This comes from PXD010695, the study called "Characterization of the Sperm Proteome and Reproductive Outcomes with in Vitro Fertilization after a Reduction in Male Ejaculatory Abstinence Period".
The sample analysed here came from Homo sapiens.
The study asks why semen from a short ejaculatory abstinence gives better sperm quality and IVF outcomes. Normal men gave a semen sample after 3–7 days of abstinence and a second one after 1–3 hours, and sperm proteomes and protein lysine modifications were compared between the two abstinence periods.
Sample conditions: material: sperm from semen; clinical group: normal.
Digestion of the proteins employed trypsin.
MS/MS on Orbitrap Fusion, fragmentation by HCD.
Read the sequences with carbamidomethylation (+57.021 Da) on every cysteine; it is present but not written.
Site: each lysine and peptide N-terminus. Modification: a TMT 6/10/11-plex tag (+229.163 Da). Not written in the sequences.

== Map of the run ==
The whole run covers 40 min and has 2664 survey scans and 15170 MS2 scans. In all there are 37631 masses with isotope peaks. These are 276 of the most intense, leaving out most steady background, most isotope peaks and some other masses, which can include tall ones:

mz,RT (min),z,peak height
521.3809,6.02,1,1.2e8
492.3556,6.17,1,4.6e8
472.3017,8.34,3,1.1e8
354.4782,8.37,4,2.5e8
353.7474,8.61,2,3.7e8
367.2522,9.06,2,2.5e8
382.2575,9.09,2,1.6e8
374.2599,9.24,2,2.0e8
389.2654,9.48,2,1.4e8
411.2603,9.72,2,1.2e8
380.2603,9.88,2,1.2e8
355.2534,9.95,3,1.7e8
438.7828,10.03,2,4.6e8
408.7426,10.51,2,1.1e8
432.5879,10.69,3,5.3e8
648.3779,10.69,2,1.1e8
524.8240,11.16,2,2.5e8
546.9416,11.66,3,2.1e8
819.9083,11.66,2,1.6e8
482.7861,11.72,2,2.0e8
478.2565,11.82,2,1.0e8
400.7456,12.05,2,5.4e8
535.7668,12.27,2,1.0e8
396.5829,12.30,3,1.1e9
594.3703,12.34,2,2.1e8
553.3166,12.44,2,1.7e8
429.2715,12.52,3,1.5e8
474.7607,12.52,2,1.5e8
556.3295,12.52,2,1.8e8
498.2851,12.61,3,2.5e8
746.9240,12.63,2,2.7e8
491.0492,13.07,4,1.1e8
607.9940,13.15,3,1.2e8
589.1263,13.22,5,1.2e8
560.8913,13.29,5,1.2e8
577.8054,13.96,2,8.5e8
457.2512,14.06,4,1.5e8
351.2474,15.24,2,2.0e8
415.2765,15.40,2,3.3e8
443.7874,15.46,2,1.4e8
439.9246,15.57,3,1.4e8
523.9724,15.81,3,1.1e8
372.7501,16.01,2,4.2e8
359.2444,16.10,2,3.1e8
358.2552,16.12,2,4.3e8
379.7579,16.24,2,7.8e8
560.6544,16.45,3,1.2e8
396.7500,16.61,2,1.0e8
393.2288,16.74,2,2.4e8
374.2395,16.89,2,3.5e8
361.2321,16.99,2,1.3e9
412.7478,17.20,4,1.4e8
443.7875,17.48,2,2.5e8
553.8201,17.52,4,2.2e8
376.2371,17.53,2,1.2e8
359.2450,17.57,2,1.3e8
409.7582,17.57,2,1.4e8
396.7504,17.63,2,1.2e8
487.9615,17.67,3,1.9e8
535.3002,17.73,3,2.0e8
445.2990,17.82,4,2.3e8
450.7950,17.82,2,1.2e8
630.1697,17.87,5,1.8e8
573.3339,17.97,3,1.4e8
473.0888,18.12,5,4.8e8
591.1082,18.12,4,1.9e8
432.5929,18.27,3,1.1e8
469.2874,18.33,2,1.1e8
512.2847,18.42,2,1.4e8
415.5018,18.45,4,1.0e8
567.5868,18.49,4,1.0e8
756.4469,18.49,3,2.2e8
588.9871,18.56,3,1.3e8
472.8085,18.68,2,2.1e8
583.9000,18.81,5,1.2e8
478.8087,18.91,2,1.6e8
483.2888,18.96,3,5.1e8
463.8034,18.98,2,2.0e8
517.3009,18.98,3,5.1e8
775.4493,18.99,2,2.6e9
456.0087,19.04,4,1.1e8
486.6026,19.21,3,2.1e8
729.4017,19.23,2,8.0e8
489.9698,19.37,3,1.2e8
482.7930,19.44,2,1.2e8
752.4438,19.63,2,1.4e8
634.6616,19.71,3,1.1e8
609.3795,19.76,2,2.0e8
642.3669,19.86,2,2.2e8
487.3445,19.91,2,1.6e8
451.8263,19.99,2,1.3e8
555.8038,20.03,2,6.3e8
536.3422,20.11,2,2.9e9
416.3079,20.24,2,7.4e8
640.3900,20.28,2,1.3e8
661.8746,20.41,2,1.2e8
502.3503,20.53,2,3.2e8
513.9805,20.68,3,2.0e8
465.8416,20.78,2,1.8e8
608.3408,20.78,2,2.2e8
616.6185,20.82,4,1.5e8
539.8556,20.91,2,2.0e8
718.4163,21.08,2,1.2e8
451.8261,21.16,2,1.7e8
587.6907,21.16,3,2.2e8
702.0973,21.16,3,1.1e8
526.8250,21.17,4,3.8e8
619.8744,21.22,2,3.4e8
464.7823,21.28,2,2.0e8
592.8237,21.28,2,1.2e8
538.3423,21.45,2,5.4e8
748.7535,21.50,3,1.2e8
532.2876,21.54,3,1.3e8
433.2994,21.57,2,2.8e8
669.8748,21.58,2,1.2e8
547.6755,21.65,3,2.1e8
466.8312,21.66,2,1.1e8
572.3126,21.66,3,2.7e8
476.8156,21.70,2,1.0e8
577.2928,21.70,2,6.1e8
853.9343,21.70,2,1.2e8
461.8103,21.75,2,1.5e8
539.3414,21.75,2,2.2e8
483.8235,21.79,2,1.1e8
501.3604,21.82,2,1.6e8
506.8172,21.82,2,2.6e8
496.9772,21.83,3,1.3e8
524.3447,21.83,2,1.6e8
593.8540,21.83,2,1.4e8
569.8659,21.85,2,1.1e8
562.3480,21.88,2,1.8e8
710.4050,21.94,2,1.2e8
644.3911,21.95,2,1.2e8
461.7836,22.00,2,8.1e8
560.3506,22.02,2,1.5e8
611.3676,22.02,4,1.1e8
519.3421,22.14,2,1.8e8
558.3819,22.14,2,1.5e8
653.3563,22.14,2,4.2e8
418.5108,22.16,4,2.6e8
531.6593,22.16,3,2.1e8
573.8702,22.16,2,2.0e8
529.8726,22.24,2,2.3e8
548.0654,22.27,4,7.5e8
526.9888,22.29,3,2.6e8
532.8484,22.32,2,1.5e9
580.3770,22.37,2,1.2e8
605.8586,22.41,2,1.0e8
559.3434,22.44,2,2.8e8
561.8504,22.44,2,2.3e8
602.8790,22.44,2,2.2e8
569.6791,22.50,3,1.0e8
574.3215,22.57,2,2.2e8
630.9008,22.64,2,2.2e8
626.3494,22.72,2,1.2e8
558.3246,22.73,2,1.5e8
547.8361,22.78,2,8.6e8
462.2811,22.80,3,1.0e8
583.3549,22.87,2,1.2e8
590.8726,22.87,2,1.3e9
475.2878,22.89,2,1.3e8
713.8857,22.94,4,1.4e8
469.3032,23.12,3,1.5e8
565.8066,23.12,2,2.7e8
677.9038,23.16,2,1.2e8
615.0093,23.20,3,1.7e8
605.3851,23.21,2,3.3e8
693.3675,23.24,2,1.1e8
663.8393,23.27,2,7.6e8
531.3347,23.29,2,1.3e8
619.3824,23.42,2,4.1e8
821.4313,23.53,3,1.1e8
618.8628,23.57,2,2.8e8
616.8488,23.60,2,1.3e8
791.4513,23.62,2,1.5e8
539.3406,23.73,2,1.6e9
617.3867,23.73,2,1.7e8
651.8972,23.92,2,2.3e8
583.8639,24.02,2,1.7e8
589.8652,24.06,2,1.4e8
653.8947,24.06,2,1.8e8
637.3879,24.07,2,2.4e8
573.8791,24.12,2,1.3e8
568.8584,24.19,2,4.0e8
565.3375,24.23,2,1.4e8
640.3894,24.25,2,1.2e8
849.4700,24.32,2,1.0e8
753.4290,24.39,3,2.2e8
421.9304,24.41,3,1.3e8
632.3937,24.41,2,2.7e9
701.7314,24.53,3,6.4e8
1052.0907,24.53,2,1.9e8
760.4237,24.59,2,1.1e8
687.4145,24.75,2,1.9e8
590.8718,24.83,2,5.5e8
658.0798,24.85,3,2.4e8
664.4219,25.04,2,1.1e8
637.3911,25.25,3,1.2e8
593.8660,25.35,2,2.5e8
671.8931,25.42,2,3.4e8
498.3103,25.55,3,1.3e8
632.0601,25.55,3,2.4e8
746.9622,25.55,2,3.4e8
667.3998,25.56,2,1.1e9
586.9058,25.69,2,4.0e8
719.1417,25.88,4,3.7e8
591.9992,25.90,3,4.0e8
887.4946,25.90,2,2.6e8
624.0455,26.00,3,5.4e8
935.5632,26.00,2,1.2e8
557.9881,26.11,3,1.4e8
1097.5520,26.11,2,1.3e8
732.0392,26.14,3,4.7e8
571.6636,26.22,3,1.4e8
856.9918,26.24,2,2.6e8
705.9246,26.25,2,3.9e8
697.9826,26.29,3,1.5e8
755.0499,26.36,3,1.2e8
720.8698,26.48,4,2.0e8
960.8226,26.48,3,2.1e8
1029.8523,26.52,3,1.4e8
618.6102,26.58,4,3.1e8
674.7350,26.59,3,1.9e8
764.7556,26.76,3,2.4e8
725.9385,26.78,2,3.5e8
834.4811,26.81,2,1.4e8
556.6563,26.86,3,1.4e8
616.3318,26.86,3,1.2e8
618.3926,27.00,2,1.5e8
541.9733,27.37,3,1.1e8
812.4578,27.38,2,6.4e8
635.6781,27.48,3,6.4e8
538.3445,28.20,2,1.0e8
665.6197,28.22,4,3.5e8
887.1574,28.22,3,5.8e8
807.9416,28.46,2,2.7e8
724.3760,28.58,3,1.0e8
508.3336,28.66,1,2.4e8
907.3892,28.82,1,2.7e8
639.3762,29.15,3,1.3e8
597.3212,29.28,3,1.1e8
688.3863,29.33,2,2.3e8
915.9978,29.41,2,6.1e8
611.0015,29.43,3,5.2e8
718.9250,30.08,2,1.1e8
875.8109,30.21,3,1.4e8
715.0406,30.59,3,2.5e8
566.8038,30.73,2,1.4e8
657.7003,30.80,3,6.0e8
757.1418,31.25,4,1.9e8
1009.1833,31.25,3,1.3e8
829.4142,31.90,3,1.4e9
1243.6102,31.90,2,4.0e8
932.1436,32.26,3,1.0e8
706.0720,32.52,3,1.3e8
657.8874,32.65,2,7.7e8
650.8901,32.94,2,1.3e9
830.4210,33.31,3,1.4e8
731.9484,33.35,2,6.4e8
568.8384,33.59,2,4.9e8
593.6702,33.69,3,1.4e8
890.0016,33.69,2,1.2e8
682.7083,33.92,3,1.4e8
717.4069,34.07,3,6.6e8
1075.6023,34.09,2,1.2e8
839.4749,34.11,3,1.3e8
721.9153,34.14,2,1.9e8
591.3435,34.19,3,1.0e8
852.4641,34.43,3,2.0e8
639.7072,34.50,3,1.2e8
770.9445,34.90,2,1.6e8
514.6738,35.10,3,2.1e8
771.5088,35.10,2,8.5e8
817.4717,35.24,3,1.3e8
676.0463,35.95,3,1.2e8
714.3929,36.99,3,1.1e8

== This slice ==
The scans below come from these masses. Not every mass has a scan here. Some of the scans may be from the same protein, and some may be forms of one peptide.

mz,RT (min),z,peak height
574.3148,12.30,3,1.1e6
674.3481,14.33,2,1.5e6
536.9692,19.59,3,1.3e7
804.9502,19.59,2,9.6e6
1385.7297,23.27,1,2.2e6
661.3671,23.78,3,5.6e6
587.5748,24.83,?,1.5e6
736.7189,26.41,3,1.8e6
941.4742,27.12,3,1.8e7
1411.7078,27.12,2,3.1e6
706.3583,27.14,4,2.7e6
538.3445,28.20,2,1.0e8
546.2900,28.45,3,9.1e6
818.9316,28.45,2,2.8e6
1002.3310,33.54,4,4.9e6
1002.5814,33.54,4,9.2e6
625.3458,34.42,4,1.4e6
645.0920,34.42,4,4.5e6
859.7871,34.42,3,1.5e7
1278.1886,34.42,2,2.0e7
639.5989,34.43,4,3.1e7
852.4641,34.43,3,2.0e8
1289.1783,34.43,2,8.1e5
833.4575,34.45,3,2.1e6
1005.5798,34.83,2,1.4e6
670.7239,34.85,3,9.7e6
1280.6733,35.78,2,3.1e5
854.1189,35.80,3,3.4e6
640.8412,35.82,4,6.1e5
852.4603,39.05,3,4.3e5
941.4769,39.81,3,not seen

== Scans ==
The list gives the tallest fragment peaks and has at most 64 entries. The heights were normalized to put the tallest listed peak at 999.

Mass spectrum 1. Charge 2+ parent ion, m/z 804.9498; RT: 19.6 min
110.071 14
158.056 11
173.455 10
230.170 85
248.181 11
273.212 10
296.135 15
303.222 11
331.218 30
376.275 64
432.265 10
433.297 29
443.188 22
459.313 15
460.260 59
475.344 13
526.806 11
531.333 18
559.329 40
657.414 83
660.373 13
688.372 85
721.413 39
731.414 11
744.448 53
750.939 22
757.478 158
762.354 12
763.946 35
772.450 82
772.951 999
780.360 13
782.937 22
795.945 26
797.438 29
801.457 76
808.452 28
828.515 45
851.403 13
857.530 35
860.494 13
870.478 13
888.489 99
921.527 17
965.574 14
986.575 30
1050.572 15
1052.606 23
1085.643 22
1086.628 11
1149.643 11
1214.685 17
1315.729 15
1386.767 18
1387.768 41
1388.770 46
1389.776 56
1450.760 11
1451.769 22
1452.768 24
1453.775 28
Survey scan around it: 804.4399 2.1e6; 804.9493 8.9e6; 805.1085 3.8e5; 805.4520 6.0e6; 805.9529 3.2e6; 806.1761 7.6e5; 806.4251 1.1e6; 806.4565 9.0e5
What it could be: {"TEVELSPTM(ox)K": "99%"}
From: Leucine-rich repeat-containing protein 37A2 (LRRC37A2, A6NM11) (or a close relative)
Identified fragments: intact tag 230.170, a1 303.222, b1 331.218, y1 376.275, a2 432.265, y2-CH4SO 459.313, b2 460.260, a3 531.333, b3 559.329, y4-CH4SO 657.414, a4 660.373, b4 688.372, y4 721.413, y5-CH4SO 744.448, p-CH4SO^2 772.951, p-H2O^2 795.945, b5 801.457, y5 808.452, y6-CH4SO 857.530, a6 860.494, b6-H2O 870.478, b6 888.489, y6 921.527, y7-CH4SO 986.575, y7 1050.572, y8-CH4SO 1085.643, y8 1149.643, y9-CH4SO 1214.685

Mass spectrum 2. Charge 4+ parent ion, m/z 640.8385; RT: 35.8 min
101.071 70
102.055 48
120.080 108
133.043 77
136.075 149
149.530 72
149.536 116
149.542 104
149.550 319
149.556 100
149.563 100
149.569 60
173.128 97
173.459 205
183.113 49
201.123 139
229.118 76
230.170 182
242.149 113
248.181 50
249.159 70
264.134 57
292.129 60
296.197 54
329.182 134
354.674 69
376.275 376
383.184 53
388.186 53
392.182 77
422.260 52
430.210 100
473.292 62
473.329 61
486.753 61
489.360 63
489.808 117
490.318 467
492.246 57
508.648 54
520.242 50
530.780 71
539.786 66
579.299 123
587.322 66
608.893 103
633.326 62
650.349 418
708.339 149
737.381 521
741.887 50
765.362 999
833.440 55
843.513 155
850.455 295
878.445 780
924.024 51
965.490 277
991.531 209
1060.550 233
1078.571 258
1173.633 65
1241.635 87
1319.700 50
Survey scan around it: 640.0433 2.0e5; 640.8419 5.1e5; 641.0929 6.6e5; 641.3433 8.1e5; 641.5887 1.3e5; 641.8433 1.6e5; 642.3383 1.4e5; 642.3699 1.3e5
What it could be: {"DSFEGLLSLQYLDLSCNK": "99%"}
From: Leucine-rich repeat-containing protein 37A2 (LRRC37A2, A6NM11) (or a close relative)
Identified fragments: imm. Q 101.071, imm. E 102.055, imm. F 120.080, imm. C(cam) 133.043, imm. Y 136.075, int(LS-CO) 173.128, int(LS-H2O) 183.113, int(LS) 201.123, int(LD) 229.118, intact tag 230.170, int(LQ) 242.149, int(QY-CO) 264.134, int(QY) 292.129, int(SLQ) 329.182, y1 376.275, int(YLD) 392.182, y2-NH3 473.292, y2 490.318, int(SLQY) 492.246, int(QYLD) 520.242, y7-H2O^2 530.780, y7^2 539.786, b3 579.299, y3-NH3 633.326, y3 650.349, b4 708.339, y4 737.381, y10^2 741.887, b5 765.362, y5-NH3 833.440, y5 850.455, b6 878.445, y6 965.490, b7 991.531, b8-H2O 1060.550, b8 1078.571, b9-H2O 1173.633, y8 1241.635, b10 1319.700

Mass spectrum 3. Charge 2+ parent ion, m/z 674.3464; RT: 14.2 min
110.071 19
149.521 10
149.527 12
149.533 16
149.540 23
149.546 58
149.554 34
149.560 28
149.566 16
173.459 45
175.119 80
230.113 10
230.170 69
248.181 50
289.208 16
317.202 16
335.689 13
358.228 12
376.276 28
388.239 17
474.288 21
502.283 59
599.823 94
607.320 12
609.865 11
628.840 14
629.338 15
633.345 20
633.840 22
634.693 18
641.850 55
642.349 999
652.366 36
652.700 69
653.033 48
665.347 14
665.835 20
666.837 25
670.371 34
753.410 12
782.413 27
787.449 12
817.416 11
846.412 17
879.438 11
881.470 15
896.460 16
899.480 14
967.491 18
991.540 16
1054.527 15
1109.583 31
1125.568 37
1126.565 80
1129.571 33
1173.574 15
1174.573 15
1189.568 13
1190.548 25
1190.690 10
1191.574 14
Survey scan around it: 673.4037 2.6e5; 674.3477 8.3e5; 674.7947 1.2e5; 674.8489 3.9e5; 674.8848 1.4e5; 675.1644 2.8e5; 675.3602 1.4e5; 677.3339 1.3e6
What it could be: {"SANPAM(ox)QLDR": "90%"}
From: Peflin (PEF1, Q9UBV8)
Identified fragments: y1 175.119, intact tag 230.170, a1 289.208, b1 317.202, b2 388.239, a3 474.288, b3 502.283, p-CH4SO^2 642.349, b5-H2O 652.366, p-H2O^2 665.347, p-NH3^2 665.835, b5 670.371, b6-CH4SO 753.410, y7-CH4SO 782.413, y7 846.412, b7-CH4SO 881.470, y8-CH4SO 896.460, y9-CH4SO 967.491, b9-CH4SO 1109.583, b9 1173.574, b9 13C 1174.573

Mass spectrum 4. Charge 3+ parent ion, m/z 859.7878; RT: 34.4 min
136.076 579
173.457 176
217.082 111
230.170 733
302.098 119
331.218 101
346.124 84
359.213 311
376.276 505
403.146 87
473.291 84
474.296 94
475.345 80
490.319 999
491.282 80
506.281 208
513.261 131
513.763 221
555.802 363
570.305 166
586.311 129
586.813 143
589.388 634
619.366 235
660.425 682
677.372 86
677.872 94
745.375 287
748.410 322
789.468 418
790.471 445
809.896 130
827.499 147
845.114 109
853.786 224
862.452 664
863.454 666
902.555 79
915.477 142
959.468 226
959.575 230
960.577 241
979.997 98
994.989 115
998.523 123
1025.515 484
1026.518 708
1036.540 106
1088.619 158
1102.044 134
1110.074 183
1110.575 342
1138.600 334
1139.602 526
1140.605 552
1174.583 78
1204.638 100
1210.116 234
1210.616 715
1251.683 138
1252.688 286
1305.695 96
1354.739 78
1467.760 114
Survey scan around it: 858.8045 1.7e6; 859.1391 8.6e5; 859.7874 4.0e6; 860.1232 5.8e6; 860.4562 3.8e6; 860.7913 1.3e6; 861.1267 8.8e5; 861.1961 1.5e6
What it could be: {"EFLENYLLTDEGLEAVNK and a sodium ion in place of a proton (+21.982 Da), position not fixed by the fragments": "90%"}
From: Maltose/maltodextrin-binding periplasmic protein (malE, P0AEX9, Escherichia coli)
Identified fragments: imm. Y 136.076, int(TD) 217.082, intact tag 230.170, a1 331.218, b1 359.213, y1 376.276, y2-NH3 473.291, y2 490.319, b2 506.281, y8^2 555.802, y3 589.388, b3 619.366, y4 660.425, b4 748.410, y5 789.468, p-H2O^3 853.786, b5 862.452, b5 13C 863.454, y6 902.555, y14^2 915.477, y7 959.575, y7 13C 960.577, y15^2 979.997, b6 1025.515, y16^2 1036.540, y17^2 1110.074, y17^2 13C 1110.575, b7 1138.600, b8 1251.683, b10 1467.760

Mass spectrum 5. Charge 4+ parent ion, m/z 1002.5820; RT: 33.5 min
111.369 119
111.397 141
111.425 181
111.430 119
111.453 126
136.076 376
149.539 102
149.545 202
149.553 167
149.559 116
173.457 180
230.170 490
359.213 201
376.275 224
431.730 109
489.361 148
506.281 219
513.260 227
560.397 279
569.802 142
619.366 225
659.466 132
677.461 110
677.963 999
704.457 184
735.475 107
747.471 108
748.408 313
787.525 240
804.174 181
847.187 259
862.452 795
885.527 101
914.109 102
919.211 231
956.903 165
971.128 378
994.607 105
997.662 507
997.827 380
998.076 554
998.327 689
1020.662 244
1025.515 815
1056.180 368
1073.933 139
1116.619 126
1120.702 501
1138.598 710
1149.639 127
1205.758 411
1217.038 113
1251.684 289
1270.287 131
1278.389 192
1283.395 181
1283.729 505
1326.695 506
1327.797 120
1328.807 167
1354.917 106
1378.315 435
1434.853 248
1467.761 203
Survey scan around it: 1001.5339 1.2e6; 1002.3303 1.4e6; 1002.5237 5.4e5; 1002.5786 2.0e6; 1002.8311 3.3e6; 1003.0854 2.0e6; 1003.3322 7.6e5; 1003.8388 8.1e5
What it could be: {"EFLENYLLTDEGLEAVNKDKPLGAVALK isolated at M+1": "99%"}
From: Maltose/maltodextrin-binding periplasmic protein (malE, P0AEX9, Escherichia coli)
Identified fragments: imm. Y 136.076, intact tag 230.170, b1 359.213, y1 376.275, y2 489.361, b2 506.281, y3 560.397, b3 619.366, y4 659.466, y9^2 677.963, y14^3 704.457, y10^2 735.475, y15^3 747.471, b4 748.408, y6 787.525, y17^3 804.174, y18^3 847.187, b5 862.452, y19^3 885.527, y11^2 914.109, y20^3 919.211, y21^3 956.903, y12^2 971.128, y22^3 994.607, y8 997.662, p-H2O^4 997.827, p-NH3^4 998.076, p-NH3^4 13C 998.327, y13^2 1020.662, b6 1025.515, y14^2 1056.180, b22^3 1073.933, b24^3 1116.619, y15^2 1120.702, b7 1138.598, b25^3 1149.639, y17^2 1205.758, b8 1251.684, y18^2 1270.287, b19^2 1326.695, y19^2 1327.797, y9 1354.917, y20^2 1378.315, y21^2 1434.853, b10 1467.761

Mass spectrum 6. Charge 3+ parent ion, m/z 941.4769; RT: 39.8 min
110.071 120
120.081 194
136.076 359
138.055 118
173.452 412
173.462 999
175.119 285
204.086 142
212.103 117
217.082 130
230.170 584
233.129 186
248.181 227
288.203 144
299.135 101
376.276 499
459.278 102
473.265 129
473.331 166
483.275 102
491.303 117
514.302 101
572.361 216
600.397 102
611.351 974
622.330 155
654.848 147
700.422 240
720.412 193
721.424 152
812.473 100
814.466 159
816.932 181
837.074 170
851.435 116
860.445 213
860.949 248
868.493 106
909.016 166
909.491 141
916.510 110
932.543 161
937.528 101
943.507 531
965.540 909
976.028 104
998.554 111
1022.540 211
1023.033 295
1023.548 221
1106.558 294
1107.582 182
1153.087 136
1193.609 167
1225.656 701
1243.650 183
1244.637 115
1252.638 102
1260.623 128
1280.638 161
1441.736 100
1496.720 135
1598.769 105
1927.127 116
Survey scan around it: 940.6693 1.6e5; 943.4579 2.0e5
What it could be: {"QTLQNEYSSTDTPYPGSLPPELR": "99%"}
From: Leucine-rich repeat-containing protein 37A2 (LRRC37A2, A6NM11) (or a close relative)
Identified fragments: imm. Y 136.076, y1 175.119, int(TD) 217.082, intact tag 230.170, y2 288.203, b2 459.278, y9^2 483.275, y4 514.302, b3 572.361, y5 611.351, y12-H2O^2 654.848, b4 700.422, b5 814.466, y8 868.493, b6 943.507, y9 965.540, b7 1106.558, b8 1193.609, y11 1225.656, a9 1252.638, b9 1280.638, y13 1441.736, b11 1496.720

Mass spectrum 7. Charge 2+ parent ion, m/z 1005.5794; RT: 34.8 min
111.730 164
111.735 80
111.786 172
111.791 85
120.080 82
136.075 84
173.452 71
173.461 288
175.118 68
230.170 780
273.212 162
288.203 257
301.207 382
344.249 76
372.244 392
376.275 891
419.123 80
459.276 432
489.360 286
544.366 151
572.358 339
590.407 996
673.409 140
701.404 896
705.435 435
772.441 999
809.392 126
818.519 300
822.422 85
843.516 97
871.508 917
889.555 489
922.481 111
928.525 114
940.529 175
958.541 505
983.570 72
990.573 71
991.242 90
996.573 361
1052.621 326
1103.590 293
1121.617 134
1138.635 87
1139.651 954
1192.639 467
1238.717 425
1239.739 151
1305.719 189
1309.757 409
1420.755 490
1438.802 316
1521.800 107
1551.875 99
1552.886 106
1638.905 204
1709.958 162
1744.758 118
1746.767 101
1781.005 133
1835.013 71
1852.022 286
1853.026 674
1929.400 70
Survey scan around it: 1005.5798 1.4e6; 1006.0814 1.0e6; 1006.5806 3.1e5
What it could be: {"AASLEAVSYAIDTLK": "99%"}
From: Molybdopterin synthase catalytic subunit (MOCS2, O96007)
Identified fragments: imm. Y 136.075, intact tag 230.170, a1 273.212, b1 301.207, a2 344.249, b2 372.244, y1 376.275, b3 459.276, y2 489.360, a4 544.366, b4 572.358, y3 590.407, a5 673.409, b5 701.404, y4 705.435, b6 772.441, y5 818.519, a7 843.516, b7 871.508, y6 889.555, b8-H2O 940.529, b8 958.541, p-H2O^2 996.573, y7 1052.621, b9-H2O 1103.590, y8 1139.651, b10 1192.639, y9 1238.717, b11 1305.719, y10 1309.757, b12 1420.755, y11 1438.802, b13 1521.800, y12 1551.875, y12 13C 1552.886, y13 1638.905, y14 1709.958

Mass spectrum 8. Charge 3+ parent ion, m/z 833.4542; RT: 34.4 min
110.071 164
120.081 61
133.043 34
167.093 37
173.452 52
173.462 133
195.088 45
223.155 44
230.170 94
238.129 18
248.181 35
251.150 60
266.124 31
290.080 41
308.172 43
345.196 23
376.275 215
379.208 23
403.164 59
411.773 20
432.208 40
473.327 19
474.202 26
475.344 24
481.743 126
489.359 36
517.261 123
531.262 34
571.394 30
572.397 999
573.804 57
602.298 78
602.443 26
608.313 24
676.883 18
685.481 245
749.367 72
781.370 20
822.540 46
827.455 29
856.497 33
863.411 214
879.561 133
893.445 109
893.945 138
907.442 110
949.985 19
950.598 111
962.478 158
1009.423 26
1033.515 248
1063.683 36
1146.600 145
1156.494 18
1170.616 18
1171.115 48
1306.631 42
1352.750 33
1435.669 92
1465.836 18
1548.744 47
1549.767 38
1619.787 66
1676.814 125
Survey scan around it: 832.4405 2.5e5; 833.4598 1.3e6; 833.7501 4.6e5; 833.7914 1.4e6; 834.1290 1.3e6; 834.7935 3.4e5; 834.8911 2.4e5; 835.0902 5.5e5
What it could be: {"DGEAFNVALCELAGHLPVK": "99%"}
From: GDP-D-glucose phosphorylase 1 (GDPGP1, Q6ZNW5)
Identified fragments: imm. H 110.071, imm. F 120.081, imm. C(cam) 133.043, int(GH-CO) 167.093, int(GH) 195.088, int(HL-CO) 223.155, intact tag 230.170, int(HL) 251.150, int(AGH) 266.124, int(CE) 290.080, int(GHL) 308.172, b1 345.196, y1 376.275, int(LAGH) 379.208, int(LCE) 403.164, y5^2 411.773, int(ALCE) 474.202, y2 475.344, b3 531.262, y3 572.397, b4 602.298, y10^2 676.883, y4 685.481, b5 749.367, y5 822.540, p-H2O^3 827.455, b6 863.411, y6 879.561, b15^2 907.442, y7 950.598, b7 962.478, b8 1033.515, y8 1063.683, b9 1146.600, b10 1306.631, y10 1352.750, b11 1435.669, y11 1465.836, b12 1548.744, b13 1619.787, b14 1676.814

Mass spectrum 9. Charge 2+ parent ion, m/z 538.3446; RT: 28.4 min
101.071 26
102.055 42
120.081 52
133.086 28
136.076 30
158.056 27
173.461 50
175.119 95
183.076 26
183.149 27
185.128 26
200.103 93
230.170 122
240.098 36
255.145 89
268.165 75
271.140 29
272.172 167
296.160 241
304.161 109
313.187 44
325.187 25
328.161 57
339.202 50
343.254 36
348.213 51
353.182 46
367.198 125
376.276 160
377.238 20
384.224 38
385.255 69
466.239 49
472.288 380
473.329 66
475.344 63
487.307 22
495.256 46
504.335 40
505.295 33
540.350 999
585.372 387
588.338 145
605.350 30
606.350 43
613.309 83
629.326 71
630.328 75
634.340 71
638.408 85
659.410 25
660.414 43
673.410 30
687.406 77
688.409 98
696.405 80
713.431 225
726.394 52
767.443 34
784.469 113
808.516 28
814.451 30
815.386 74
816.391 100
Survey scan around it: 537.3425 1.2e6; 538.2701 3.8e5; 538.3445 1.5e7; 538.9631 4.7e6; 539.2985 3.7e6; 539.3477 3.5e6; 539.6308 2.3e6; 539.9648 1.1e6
What it could be: no reliable match

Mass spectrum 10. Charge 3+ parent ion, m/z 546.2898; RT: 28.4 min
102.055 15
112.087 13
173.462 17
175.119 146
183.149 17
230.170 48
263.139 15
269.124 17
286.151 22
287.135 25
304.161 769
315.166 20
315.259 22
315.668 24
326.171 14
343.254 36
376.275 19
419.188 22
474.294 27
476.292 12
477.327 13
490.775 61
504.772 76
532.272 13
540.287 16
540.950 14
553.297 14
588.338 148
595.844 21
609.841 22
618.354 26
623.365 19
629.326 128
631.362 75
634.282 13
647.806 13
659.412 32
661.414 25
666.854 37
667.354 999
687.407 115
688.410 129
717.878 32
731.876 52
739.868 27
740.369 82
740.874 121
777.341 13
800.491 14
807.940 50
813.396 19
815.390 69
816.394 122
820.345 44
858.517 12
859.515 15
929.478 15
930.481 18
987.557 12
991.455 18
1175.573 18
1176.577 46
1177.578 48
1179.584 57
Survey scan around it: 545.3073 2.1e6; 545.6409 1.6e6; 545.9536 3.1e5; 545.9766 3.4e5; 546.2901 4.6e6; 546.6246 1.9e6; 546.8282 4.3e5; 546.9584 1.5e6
What it could be: {"IMNVIGEPIDER, carrying a sodium ion in place of a proton (+21.982 Da) at an undetermined site": "90%"}
From: ATP synthase F(1) complex subunit beta, mitochondrial (ATP5F1B, P06576)
Identified fragments: imm. E 102.055, imm. R-NH3 112.087, y1 175.119, intact tag 230.170, y2-H2O 286.151, y2-NH3 287.135, y2 304.161, y5^2 315.166, a1 315.259, int(PID) 326.171, b1 343.254, y3 419.188, b2 474.294, y4 532.272, p-H2O^3 540.287, b3 588.338, y5 629.326, y11^2 647.806, a4 659.412, b4 687.407, b5 800.491, y7-NH3 820.345

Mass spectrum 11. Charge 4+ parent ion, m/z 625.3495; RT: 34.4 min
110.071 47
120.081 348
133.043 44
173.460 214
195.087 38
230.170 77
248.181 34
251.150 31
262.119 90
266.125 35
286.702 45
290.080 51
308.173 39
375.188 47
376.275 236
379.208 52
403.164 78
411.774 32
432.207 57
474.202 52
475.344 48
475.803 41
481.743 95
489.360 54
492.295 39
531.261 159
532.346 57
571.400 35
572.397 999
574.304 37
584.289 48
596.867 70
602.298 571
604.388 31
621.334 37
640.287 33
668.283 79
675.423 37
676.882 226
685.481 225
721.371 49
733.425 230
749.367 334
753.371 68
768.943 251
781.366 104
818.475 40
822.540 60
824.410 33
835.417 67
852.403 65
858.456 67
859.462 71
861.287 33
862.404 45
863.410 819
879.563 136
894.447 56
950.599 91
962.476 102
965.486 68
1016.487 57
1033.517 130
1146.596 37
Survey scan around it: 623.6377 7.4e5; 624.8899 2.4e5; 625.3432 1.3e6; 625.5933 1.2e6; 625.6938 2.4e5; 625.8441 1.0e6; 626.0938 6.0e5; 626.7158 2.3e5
The same neutral mass as scan 8, in a different charge state and at about the same time. Shared peaks include that scan's y2, y3, y4, y5, y5^2, y6, y7 and y10^2.
What it could be: {"DGEAFNVALCELAGHLPVK": "90%"}
From: GDP-D-glucose phosphorylase 1 (GDPGP1, Q6ZNW5)
Identified fragments: imm. H 110.071, imm. F 120.081, imm. C(cam) 133.043, int(GH) 195.087, intact tag 230.170, int(HL) 251.150, int(FN) 262.119, int(AGH) 266.125, y3^2 286.702, int(CE) 290.080, int(GHL) 308.173, y1 376.275, int(LAGH) 379.208, int(LCE) 403.164, y5^2 411.774, int(ALCE) 474.202, y2 475.344, y7^2 475.803, b3 531.261, y8^2 532.346, y3 572.397, a4 574.304, b4-H2O 584.289, y9^2 596.867, b4 602.298, y10^2 676.882, y4 685.481, a5 721.371, y11^2 733.425, b5 749.367, y12^2 768.943, y13^2 818.475, y5 822.540, a6 835.417, b6 863.410, y6 879.563, y7 950.599, b7 962.476, b8-NH3 1016.487, b8 1033.517, b9 1146.596

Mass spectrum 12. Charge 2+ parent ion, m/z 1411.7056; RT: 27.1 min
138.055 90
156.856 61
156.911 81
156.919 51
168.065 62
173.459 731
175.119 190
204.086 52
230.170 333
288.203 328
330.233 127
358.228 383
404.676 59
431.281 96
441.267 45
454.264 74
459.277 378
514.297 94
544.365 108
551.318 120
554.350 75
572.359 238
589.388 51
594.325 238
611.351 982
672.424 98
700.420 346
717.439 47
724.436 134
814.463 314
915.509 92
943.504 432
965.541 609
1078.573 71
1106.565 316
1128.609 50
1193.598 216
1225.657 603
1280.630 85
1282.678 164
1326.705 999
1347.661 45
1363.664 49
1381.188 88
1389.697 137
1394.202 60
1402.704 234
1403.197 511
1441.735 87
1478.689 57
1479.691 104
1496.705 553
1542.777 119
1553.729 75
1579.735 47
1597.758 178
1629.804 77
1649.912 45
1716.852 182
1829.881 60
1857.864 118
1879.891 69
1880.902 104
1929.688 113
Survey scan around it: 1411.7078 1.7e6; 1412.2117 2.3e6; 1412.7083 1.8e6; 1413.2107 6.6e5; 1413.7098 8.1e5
Same neutral mass as scan 6, in a different charge state, but 13 min earlier. Shared peaks include that scan's b11, y1, y2, y4, y5, y9, y11 and y13.
What it could be: {"QTLQNEYSSTDTPYPGSLPPELR": "99%"}
From: Leucine-rich repeat-containing protein 37A2 (LRRC37A2, A6NM11) (or a close relative)
Identified fragments: y1 175.119, intact tag 230.170, y2 288.203, a1 330.233, b1 358.228, a2 431.281, b2-H2O 441.267, b2 459.277, y4 514.297, a3 544.365, b3-H2O 554.350, b3 572.359, y5-NH3 594.325, y5 611.351, a4 672.424, b4 700.420, y6 724.436, b5 814.463, a6 915.509, b6 943.504, y9 965.541, a7 1078.573, b7 1106.565, y10 1128.609, b8 1193.598, y11 1225.657, b9 1280.630, y12 1326.705, b10-H2O 1363.664, p-H2O^2 1402.704, p-NH3^2 1403.197, y13 1441.735, b11-H2O 1478.689, b11-NH3 1479.691, b11 1496.705, y14 1542.777, b12-H2O 1579.735, b12 1597.758, y15 1629.804, y16 1716.852, a14 1829.881, b14 1857.864, y17 1879.891, y17 13C 1880.902

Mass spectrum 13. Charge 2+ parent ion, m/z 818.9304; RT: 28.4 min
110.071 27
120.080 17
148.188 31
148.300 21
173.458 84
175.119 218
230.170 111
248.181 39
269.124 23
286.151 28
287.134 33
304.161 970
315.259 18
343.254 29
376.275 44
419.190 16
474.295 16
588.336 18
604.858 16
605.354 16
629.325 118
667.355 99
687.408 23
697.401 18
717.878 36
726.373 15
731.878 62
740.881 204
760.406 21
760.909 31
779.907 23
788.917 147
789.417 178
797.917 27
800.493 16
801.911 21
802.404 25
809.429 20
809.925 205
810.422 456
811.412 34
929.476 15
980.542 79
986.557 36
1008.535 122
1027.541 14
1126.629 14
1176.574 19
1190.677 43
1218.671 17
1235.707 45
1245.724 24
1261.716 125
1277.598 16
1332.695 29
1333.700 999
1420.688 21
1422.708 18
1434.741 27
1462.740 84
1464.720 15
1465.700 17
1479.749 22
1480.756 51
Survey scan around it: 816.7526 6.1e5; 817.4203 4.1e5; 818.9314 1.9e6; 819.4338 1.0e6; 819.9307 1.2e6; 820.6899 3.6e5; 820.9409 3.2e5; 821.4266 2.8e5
The same neutral mass as scan 10, at another charge and at about the same time. Shared peaks include that scan's b2, b3, b4, b5, y1, y2, y3 and y5.
What it could be: {"IMNVIGEPIDER, carrying a sodium ion in place of a proton (+21.982 Da) at an undetermined site": "90%"}
From: ATP synthase F(1) complex subunit beta, mitochondrial (ATP5F1B, P06576)
Identified fragments: y1 175.119, intact tag 230.170, y2-H2O 286.151, y2-NH3 287.134, y2 304.161, a1 315.259, b1 343.254, y3 419.190, b2 474.295, b3 588.336, y5 629.325, b4 687.408, b5 800.493, p-H2O^2 809.925, p-NH3^2 810.422, a7 980.542, b7 1008.535, a9 1190.677, b9 1218.671, b10 1333.700, a11 1434.741, b11 1462.740

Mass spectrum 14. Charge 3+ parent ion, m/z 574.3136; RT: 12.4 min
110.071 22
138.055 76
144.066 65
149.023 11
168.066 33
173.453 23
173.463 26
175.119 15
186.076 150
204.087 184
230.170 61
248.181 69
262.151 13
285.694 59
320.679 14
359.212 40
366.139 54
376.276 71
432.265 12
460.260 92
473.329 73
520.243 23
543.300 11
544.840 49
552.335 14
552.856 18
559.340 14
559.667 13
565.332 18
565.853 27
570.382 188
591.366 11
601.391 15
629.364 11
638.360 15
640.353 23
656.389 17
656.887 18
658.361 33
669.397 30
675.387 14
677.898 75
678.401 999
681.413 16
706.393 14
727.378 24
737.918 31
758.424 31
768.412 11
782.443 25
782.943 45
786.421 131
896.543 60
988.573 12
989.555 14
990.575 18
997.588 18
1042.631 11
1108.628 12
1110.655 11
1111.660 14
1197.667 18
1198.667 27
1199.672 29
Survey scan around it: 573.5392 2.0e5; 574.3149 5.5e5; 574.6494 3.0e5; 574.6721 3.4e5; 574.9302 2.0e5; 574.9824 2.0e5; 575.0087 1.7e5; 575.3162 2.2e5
What it could be: {"ETPTQPPK + O-linked sugar of composition HexNAc1Hex1 (+365.132 Da) (site open)": "90%"}
From: Leucine-rich repeat-containing protein 37A2 (LRRC37A2, A6NM11) (or a close relative)
Identified fragments: HexNAc fragment 138.055, HexNAc fragment 144.066, HexNAc-2H2O 168.066, HexNAc-H2O 186.076, HexNAc 204.087, intact tag 230.170, y3^2 285.694, b1 359.212, HexHexNAc 366.139, y1 376.276, a2 432.265, b2 460.260, y2 473.329, y3 570.382, b4-H2O 640.353, b4 658.361, Y0^2 678.401, y4-NH3 681.413, a5 758.424, b5-H2O 768.412, b5 786.421, y6 896.543, y7 997.588

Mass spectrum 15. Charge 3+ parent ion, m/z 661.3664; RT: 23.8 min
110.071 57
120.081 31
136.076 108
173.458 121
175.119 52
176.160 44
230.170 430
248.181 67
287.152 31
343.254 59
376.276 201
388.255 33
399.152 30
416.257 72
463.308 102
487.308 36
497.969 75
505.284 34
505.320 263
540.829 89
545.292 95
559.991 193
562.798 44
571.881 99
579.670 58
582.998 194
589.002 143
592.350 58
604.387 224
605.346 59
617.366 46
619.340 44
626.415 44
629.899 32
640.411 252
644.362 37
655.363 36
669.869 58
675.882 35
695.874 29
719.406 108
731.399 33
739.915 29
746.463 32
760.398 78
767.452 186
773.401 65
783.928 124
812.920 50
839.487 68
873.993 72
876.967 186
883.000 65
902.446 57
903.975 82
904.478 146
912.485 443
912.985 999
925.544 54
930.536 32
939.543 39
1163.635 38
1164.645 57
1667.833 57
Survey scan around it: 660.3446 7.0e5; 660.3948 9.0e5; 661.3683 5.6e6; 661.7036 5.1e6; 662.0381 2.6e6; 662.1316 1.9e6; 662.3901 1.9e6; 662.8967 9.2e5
What it could be: {"WEVEEMKESK": "99%"}
From: Calnexin (CANX, P27824)
Identified fragments: intact tag 230.170, y1 376.276, a1 388.255, y2 463.308, y5^2 540.829, b2 545.292, y3 592.350, y6^2 605.346, b3 644.362, p-H2O^3 655.363, y7^2 669.869, b7^2 695.874, y8^2 719.406, b8^2 760.398, b4 773.401, y9^2 783.928, b5 902.446

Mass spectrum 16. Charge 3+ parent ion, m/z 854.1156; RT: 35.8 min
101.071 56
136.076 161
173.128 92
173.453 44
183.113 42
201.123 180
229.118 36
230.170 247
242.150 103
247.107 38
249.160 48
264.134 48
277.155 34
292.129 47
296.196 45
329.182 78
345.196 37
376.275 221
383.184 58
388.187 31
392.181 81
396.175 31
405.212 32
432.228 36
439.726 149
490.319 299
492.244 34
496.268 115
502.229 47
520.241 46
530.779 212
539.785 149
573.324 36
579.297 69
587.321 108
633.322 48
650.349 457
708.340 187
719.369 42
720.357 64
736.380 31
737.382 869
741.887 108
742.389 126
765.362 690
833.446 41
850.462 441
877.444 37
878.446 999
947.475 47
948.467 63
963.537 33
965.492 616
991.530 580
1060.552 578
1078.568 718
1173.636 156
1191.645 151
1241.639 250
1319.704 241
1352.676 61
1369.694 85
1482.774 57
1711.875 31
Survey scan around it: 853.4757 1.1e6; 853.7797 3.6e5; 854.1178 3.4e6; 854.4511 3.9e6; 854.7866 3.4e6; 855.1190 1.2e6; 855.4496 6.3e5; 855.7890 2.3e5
Same neutral mass as scan 2, at another charge and at about the same time. Recurring here: scan 2's y1, y2, y3, y4, y5, y6, y8 and y10^2.
What it could be: {"DSFEGLLSLQYLDLSCNK": "99%"}
From: Leucine-rich repeat-containing protein 37A2 (LRRC37A2, A6NM11) (or a close relative)
Identified fragments: imm. Q 101.071, imm. Y 136.076, int(LS-CO) 173.128, int(LS-H2O) 183.113, int(LS) 201.123, int(LD) 229.118, intact tag 230.170, int(LQ) 242.150, int(YL-CO) 249.160, int(QY-CO) 264.134, int(YL) 277.155, int(QY) 292.129, int(SLQ) 329.182, b1 345.196, y1 376.275, int(YLD) 392.181, int(LQY) 405.212, b2 432.228, y2 490.319, int(SLQY) 492.244, int(QYLD) 520.241, b3 579.297, y3-NH3 633.322, y3 650.349, b4 708.340, y4-H2O 719.369, y4-NH3 720.357, y4 737.382, y10^2 741.887, y10^2 13C 742.389, b5 765.362, y5-NH3 833.446, y5 850.462, b6 878.446, y6-H2O 947.475, y6-NH3 948.467, a7 963.537, y6 965.492, b7 991.530, b8-H2O 1060.552, b8 1078.568, b9-H2O 1173.636, b9 1191.645, y8 1241.639, b10 1319.704, y9-NH3 1352.676, y9 1369.694, b11 1482.774

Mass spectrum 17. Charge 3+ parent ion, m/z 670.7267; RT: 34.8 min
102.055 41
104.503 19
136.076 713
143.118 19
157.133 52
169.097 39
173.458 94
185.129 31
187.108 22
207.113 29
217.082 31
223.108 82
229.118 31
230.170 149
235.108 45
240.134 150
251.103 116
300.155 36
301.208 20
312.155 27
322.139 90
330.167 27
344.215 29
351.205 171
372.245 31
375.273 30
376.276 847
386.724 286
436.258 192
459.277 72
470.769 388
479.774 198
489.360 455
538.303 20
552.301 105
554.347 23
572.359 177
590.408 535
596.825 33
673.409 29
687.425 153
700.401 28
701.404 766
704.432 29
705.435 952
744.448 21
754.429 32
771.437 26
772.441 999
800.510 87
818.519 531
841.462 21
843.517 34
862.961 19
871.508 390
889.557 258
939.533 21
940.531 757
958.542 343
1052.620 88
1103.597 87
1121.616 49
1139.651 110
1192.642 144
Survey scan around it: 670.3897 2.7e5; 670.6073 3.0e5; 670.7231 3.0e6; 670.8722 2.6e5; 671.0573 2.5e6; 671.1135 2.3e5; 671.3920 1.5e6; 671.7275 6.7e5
The same neutral mass as scan 7, in a different charge state and at about the same time. The peaks in common include scan 7's y1, y2, y3, y4, y5, y6, y7 and y8.
What it could be: {"AASLEAVSYAIDTLK": "99%"}
From: Molybdopterin synthase catalytic subunit (MOCS2, O96007)
Identified fragments: imm. E 102.055, imm. Y 136.076, int(AI-CO) 157.133, int(VS-H2O) 169.097, int(AI) 185.129, int(VS) 187.108, int(YA-CO) 207.113, int(DT) 217.082, int(SY-CO) 223.108, int(ID) 229.118, intact tag 230.170, int(YA) 235.108, int(SY) 251.103, int(EAV) 300.155, b1 301.208, int(SLE-H2O) 312.155, int(SYA) 322.139, int(SLE) 330.167, y4-H2O^2 344.215, b2 372.245, y1 376.276, b3 459.277, y2 489.360, b4-H2O 554.347, b4 572.359, y3 590.408, a5 673.409, y4-H2O 687.425, b5 701.404, y4 705.435, a6 744.448, b6-H2O 754.429, b6 772.441, y5-H2O 800.510, y5 818.519, a7 843.517, b7 871.508, y6 889.557, b8-H2O 940.531, b8 958.542, y7 1052.620, b9-H2O 1103.597, y8 1139.651, b10 1192.642

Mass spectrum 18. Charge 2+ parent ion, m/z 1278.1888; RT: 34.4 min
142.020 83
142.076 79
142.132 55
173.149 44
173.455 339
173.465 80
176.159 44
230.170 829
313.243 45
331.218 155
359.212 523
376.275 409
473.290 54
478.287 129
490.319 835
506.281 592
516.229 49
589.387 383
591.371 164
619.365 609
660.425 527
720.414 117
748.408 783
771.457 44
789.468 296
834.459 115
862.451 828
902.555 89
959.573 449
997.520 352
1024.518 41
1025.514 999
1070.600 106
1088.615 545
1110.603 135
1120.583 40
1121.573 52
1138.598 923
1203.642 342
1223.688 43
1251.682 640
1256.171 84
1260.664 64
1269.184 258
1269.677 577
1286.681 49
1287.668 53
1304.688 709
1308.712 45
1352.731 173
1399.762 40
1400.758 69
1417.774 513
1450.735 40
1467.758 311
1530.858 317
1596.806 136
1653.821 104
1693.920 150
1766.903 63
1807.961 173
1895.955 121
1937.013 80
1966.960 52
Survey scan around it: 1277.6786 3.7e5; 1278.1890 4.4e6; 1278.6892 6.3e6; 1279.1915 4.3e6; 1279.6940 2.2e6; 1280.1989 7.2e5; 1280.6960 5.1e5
Against scan 4, this peptide measures about 21.98 Da lighter. Recurring here: scan 4's b10, y1, y2, y3, y4, y5, y6 and y7.
What it could be: {"EFLENYLLTDEGLEAVNK": "99%"}
From: Maltose/maltodextrin-binding periplasmic protein (malE, P0AEX9, Escherichia coli)
Identified fragments: intact tag 230.170, a1 331.218, b1 359.212, y1 376.275, y2-NH3 473.290, a2 478.287, y2 490.319, b2 506.281, y3 589.387, a3 591.371, b3 619.365, y4 660.425, a4 720.414, b4 748.408, y5-H2O 771.457, y5 789.468, a5 834.459, b5 862.451, y6 902.555, y7 959.573, a6 997.520, b6 1025.514, y8-H2O 1070.600, y8 1088.615, a7 1110.603, b7-H2O 1120.583, b7-NH3 1121.573, b7 1138.598, y9 1203.642, a8 1223.688, b8 1251.682, p-H2O^2 1269.184, p-NH3^2 1269.677, y10-H2O 1286.681, y10-NH3 1287.668, y10 1304.688, b9 1352.731, y11-H2O 1399.762, y11-NH3 1400.758, y11 1417.774, b10-NH3 1450.735, b10 1467.758, y12 1530.858, b11 1596.806, b12 1653.821, y13 1693.920, b13 1766.903, y14 1807.961, b14 1895.955, y15 1937.013

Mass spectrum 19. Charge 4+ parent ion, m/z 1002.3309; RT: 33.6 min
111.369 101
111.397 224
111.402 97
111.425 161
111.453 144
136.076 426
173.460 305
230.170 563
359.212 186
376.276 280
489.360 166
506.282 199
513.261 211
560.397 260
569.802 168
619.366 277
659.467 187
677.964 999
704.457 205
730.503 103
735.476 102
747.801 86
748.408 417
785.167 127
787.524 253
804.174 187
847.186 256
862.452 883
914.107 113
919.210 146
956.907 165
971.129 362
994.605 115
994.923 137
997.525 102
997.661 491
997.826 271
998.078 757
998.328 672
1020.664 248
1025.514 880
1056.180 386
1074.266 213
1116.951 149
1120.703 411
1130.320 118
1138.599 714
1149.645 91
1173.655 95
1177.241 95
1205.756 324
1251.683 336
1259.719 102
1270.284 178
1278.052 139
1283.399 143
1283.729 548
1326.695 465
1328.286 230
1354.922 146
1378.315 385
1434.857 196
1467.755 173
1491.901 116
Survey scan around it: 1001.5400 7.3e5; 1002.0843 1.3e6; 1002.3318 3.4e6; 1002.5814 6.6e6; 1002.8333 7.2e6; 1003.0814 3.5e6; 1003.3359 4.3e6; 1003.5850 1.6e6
Relative to scan 18, this peptide measures about 1450.93 Da heavier. Recurring here: that scan's b3, b4, b5, b6, b7, b8, b10 and y1.
What it could be: {"EFLENYLLTDEGLEAVNKDKPLGAVALK": "99%"}
From: Maltose/maltodextrin-binding periplasmic protein (malE, P0AEX9, Escherichia coli)
Identified fragments: imm. Y 136.076, intact tag 230.170, b1 359.212, y1 376.276, y2 489.360, b2 506.282, y3 560.397, b3 619.366, y4 659.467, y9^2 677.964, y14^3 704.457, y5 730.503, y10^2 735.476, b4 748.408, y16^3 785.167, y6 787.524, y17^3 804.174, y18^3 847.186, b5 862.452, y11^2 914.107, y20^3 919.210, y21^3 956.907, y12^2 971.129, y22^3 994.605, a6 997.525, y8 997.661, p-H2O^4 997.826, p-NH3^4 998.078, p-NH3^4 13C 998.328, y13^2 1020.664, b6 1025.514, y14^2 1056.180, y15^2 1120.703, b7 1138.599, b25^3 1149.645, y16^2 1177.241, y17^2 1205.756, b8 1251.683, y18^2 1270.284, b19^2 1326.695, y9 1354.922, y20^2 1378.315, y21^2 1434.857, b10 1467.755

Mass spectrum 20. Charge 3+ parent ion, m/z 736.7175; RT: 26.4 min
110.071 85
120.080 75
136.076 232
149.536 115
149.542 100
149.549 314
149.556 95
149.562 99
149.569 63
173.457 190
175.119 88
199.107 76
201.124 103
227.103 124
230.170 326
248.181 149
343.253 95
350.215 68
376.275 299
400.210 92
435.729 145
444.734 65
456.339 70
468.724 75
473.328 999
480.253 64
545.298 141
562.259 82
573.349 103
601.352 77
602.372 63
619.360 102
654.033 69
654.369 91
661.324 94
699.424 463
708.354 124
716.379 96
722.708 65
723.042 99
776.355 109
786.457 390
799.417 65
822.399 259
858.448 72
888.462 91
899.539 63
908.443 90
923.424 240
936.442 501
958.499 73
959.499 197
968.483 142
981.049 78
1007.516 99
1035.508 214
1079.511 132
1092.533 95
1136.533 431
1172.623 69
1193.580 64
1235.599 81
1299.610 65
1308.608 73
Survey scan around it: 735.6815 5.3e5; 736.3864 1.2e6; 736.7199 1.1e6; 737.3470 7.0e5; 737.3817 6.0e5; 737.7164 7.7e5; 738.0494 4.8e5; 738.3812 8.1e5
What it could be: {"WEYNNVGTDLSPEPK isolated at M+1": "99%"}
From: Leucine-rich repeat-containing protein 37A2 (LRRC37A2, A6NM11) (or a close relative)
Identified fragments: imm. Y 136.076, int(PE-CO) 199.107, int(LS) 201.124, int(PE) 227.103, intact tag 230.170, y4^2 350.215, y1 376.275, y2 473.328, y3 602.372, y4 699.424, b3 708.354, y5 786.457, b4 822.399, y6 899.539, a5 908.443, b5 936.442, a6 1007.516, b6 1035.508, b7 1092.533, b8 1193.580, b9 1308.608

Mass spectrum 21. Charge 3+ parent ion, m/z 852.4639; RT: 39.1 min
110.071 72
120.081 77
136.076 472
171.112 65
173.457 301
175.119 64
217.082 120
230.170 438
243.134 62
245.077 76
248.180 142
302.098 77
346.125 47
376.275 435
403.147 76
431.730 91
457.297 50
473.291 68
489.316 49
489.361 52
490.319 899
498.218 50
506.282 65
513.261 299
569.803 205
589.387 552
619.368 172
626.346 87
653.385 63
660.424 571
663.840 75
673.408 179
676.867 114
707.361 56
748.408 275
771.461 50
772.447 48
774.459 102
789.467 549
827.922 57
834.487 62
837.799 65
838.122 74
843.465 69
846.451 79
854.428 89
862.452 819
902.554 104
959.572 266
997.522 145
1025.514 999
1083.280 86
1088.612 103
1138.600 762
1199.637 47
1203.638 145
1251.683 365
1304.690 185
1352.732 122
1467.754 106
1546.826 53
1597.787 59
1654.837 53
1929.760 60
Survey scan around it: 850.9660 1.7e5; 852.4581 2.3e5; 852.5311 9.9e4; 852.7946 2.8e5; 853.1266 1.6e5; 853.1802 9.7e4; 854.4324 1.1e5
Same neutral mass as scan 18, at another charge, but 5 min later. The peaks in common include scan 18's y3, y4, y5, y6, y7, y8, y9 and y10.
What it could be: {"EFLENYLLTDEGLEAVNK": "99%"}
From: Maltose/maltodextrin-binding periplasmic protein (malE, P0AEX9, Escherichia coli)
Identified fragments: imm. F 120.081, imm. Y 136.076, int(GL) 171.112, int(TD) 217.082, intact tag 230.170, int(LE) 243.134, int(DE) 245.077, int(DEG) 302.098, int(TDE) 346.125, y1 376.275, int(TDEG) 403.147, y2-NH3 473.291, y2 490.319, b2 506.282, y3 589.387, b3 619.368, y4 660.424, b4 748.408, y5-H2O 771.461, y5-NH3 772.447, y5 789.467, p-H2O^3 846.451, b5 862.452, y6 902.554, y7 959.572, a6 997.522, b6 1025.514, y8 1088.612, b7 1138.600, y9 1203.638, b8 1251.683, y10 1304.690, b9 1352.732, b10 1467.754

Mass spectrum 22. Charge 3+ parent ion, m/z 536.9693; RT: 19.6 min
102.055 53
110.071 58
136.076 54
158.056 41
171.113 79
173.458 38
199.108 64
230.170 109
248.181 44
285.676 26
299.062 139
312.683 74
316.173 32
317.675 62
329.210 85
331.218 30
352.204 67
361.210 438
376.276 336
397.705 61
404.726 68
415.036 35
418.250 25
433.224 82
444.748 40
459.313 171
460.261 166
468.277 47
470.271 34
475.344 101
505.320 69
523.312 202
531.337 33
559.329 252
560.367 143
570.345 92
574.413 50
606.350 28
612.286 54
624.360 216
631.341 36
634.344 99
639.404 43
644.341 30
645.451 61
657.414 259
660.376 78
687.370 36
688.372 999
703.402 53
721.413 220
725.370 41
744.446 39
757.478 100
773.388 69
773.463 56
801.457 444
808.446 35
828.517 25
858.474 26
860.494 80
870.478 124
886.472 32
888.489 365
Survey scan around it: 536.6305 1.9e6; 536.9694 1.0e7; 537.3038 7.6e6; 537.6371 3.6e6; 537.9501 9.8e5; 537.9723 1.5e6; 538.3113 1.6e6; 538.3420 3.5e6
The same neutral mass as scan 1, in a different charge state and at about the same time. Shared peaks include that scan's b2, b3, b4, b5, b6, y1, y4 and y5.
What it could be: {"TEVELSPTM(ox)K": "99%"}
From: Leucine-rich repeat-containing protein 37A2 (LRRC37A2, A6NM11) (or a close relative)
Identified fragments: imm. E 102.055, int(PT-CO) 171.113, int(PT) 199.108, intact tag 230.170, y3^2 312.683, y4-CH4SO^2 329.210, b1 331.218, y4-H2O^2 352.204, y4^2 361.210, y1 376.276, y5^2 404.726, y2-CH4SO 459.313, b2 460.261, y2 523.312, a3 531.337, b3 559.329, y3-H2O 606.350, y3 624.360, y4-CH4SO 657.414, a4 660.376, b4 688.372, y4-H2O 703.402, y4 721.413, y5-CH4SO 744.446, a5 773.463, b5 801.457, y5 808.446, a6 860.494, b6-H2O 870.478, b6 888.489

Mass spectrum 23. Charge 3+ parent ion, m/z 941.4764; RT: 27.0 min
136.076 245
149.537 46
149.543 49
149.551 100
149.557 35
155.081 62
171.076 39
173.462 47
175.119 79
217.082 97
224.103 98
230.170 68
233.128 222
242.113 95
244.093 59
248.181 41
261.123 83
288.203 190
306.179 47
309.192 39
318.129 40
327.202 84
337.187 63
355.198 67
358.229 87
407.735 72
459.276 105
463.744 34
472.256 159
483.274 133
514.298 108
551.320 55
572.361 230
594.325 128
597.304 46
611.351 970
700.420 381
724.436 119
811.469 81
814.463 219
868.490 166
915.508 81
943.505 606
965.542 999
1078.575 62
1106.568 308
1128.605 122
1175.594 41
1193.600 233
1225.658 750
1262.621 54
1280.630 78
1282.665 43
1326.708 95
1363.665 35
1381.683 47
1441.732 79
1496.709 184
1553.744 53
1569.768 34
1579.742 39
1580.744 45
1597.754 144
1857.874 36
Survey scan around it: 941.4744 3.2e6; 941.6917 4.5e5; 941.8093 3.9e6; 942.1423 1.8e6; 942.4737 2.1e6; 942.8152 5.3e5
Same precursor as scan 6, but 13 min earlier. Recurring here: that scan's y2, y4, y5, y8, y9, y9^2, y11 and y13.
What it could be: {"QTLQNEYSSTDTPYPGSLPPELR": "99%"}
From: Leucine-rich repeat-containing protein 37A2 (LRRC37A2, A6NM11) (or a close relative)
Identified fragments: imm. Y 136.076, int(PG) 155.081, y1 175.119, int(TD) 217.082, int(PGS-H2O) 224.103, intact tag 230.170, int(PY-CO) 233.128, int(PGS) 242.113, int(NE) 244.093, int(PY) 261.123, y2 288.203, y5^2 306.179, int(TDT) 318.129, int(PGSL) 355.198, b1 358.229, b2 459.276, y9^2 483.274, y4 514.298, b3 572.361, y5-NH3 594.325, y5 611.351, b4 700.420, y6 724.436, y7 811.469, b5 814.463, y8 868.490, a6 915.508, b6 943.505, y9 965.542, a7 1078.575, b7 1106.568, y10 1128.605, b8-H2O 1175.594, b8 1193.600, y11 1225.658, b9-H2O 1262.621, b9 1280.630, y12 1326.708, b10-H2O 1363.665, b10 1381.683, y13 1441.732, b11 1496.709, a12 1569.768, b12-H2O 1579.742, b12-H2O 13C 1580.744, b12 1597.754, b14 1857.874

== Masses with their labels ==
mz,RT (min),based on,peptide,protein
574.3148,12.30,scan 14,"ETPTQPPK plus O-linked sugar of composition HexNAc1Hex1 (+365.132 Da), site not determined",LRRC37A2 (or a close relative)
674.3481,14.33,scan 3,SANPAM(ox)QLDR,PEF1
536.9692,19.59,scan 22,TEVELSPTM(ox)K,LRRC37A2 (or a close relative)
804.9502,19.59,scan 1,TEVELSPTM(ox)K,LRRC37A2 (or a close relative)
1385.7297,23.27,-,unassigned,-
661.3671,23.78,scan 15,WEVEEMKESK,CANX
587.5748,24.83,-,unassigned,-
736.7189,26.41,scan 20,WEYNNVGTDLSPEPK isolated at M+1,LRRC37A2 (or a close relative)
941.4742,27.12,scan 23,QTLQNEYSSTDTPYPGSLPPELR,LRRC37A2 (or a close relative)
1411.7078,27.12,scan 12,QTLQNEYSSTDTPYPGSLPPELR,LRRC37A2 (or a close relative)
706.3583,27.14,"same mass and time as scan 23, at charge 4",QTLQNEYSSTDTPYPGSLPPELR,LRRC37A2 (or a close relative)
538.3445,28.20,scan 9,unassigned,-
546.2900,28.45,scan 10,IMNVIGEPIDER with a sodium ion in place of a proton (+21.982 Da); the site is not settled,ATP5F1B
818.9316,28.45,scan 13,"IMNVIGEPIDER and a sodium ion in place of a proton (+21.982 Da), position not fixed by the fragments",ATP5F1B
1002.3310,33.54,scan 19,EFLENYLLTDEGLEAVNKDKPLGAVALK,malE
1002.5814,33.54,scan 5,EFLENYLLTDEGLEAVNKDKPLGAVALK isolated at M+1,malE
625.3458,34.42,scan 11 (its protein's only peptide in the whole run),DGEAFNVALCELAGHLPVK,GDPGP1 (rests on one peptide)
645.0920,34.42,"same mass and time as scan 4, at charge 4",EFLENYLLTDEGLEAVNK + a sodium ion in place of a proton (+21.982 Da) (site open),malE
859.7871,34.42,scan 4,EFLENYLLTDEGLEAVNK + a sodium ion in place of a proton (+21.982 Da) (site open),malE
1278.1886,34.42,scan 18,EFLENYLLTDEGLEAVNK,malE
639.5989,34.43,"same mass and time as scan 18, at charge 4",EFLENYLLTDEGLEAVNK,malE
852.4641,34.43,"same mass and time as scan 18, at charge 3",EFLENYLLTDEGLEAVNK,malE
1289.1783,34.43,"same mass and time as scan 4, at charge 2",EFLENYLLTDEGLEAVNK + a sodium ion in place of a proton (+21.982 Da) (site open),malE
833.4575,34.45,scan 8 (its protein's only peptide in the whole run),DGEAFNVALCELAGHLPVK,GDPGP1 (rests on one peptide)
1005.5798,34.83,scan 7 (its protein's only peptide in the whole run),AASLEAVSYAIDTLK,MOCS2 (rests on one peptide)
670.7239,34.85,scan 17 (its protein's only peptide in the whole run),AASLEAVSYAIDTLK,MOCS2 (rests on one peptide)
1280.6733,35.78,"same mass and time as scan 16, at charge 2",DSFEGLLSLQYLDLSCNK,LRRC37A2 (or a close relative)
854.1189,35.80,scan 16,DSFEGLLSLQYLDLSCNK,LRRC37A2 (or a close relative)
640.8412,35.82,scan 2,DSFEGLLSLQYLDLSCNK,LRRC37A2 (or a close relative)
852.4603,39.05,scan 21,EFLENYLLTDEGLEAVNK,malE
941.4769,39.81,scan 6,QTLQNEYSSTDTPYPGSLPPELR,LRRC37A2 (or a close relative)

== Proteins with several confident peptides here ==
- Scans 1, 2, 6, 12, 14, 16, 20, 22 and 23: 5 peptides of Leucine-rich repeat-containing protein 37A2 (LRRC37A2, A6NM11). These scans cover residues 178-200, 559-576, 907-924 and 1445-1459 of its 1700 residues. Each could also come from a close relative.
- Scans 4, 5, 18, 19 and 21: 2 peptides of Maltose/maltodextrin-binding periplasmic protein (malE, P0AEX9, Escherichia coli). These scans cover residues 304-331 of its 396 residues.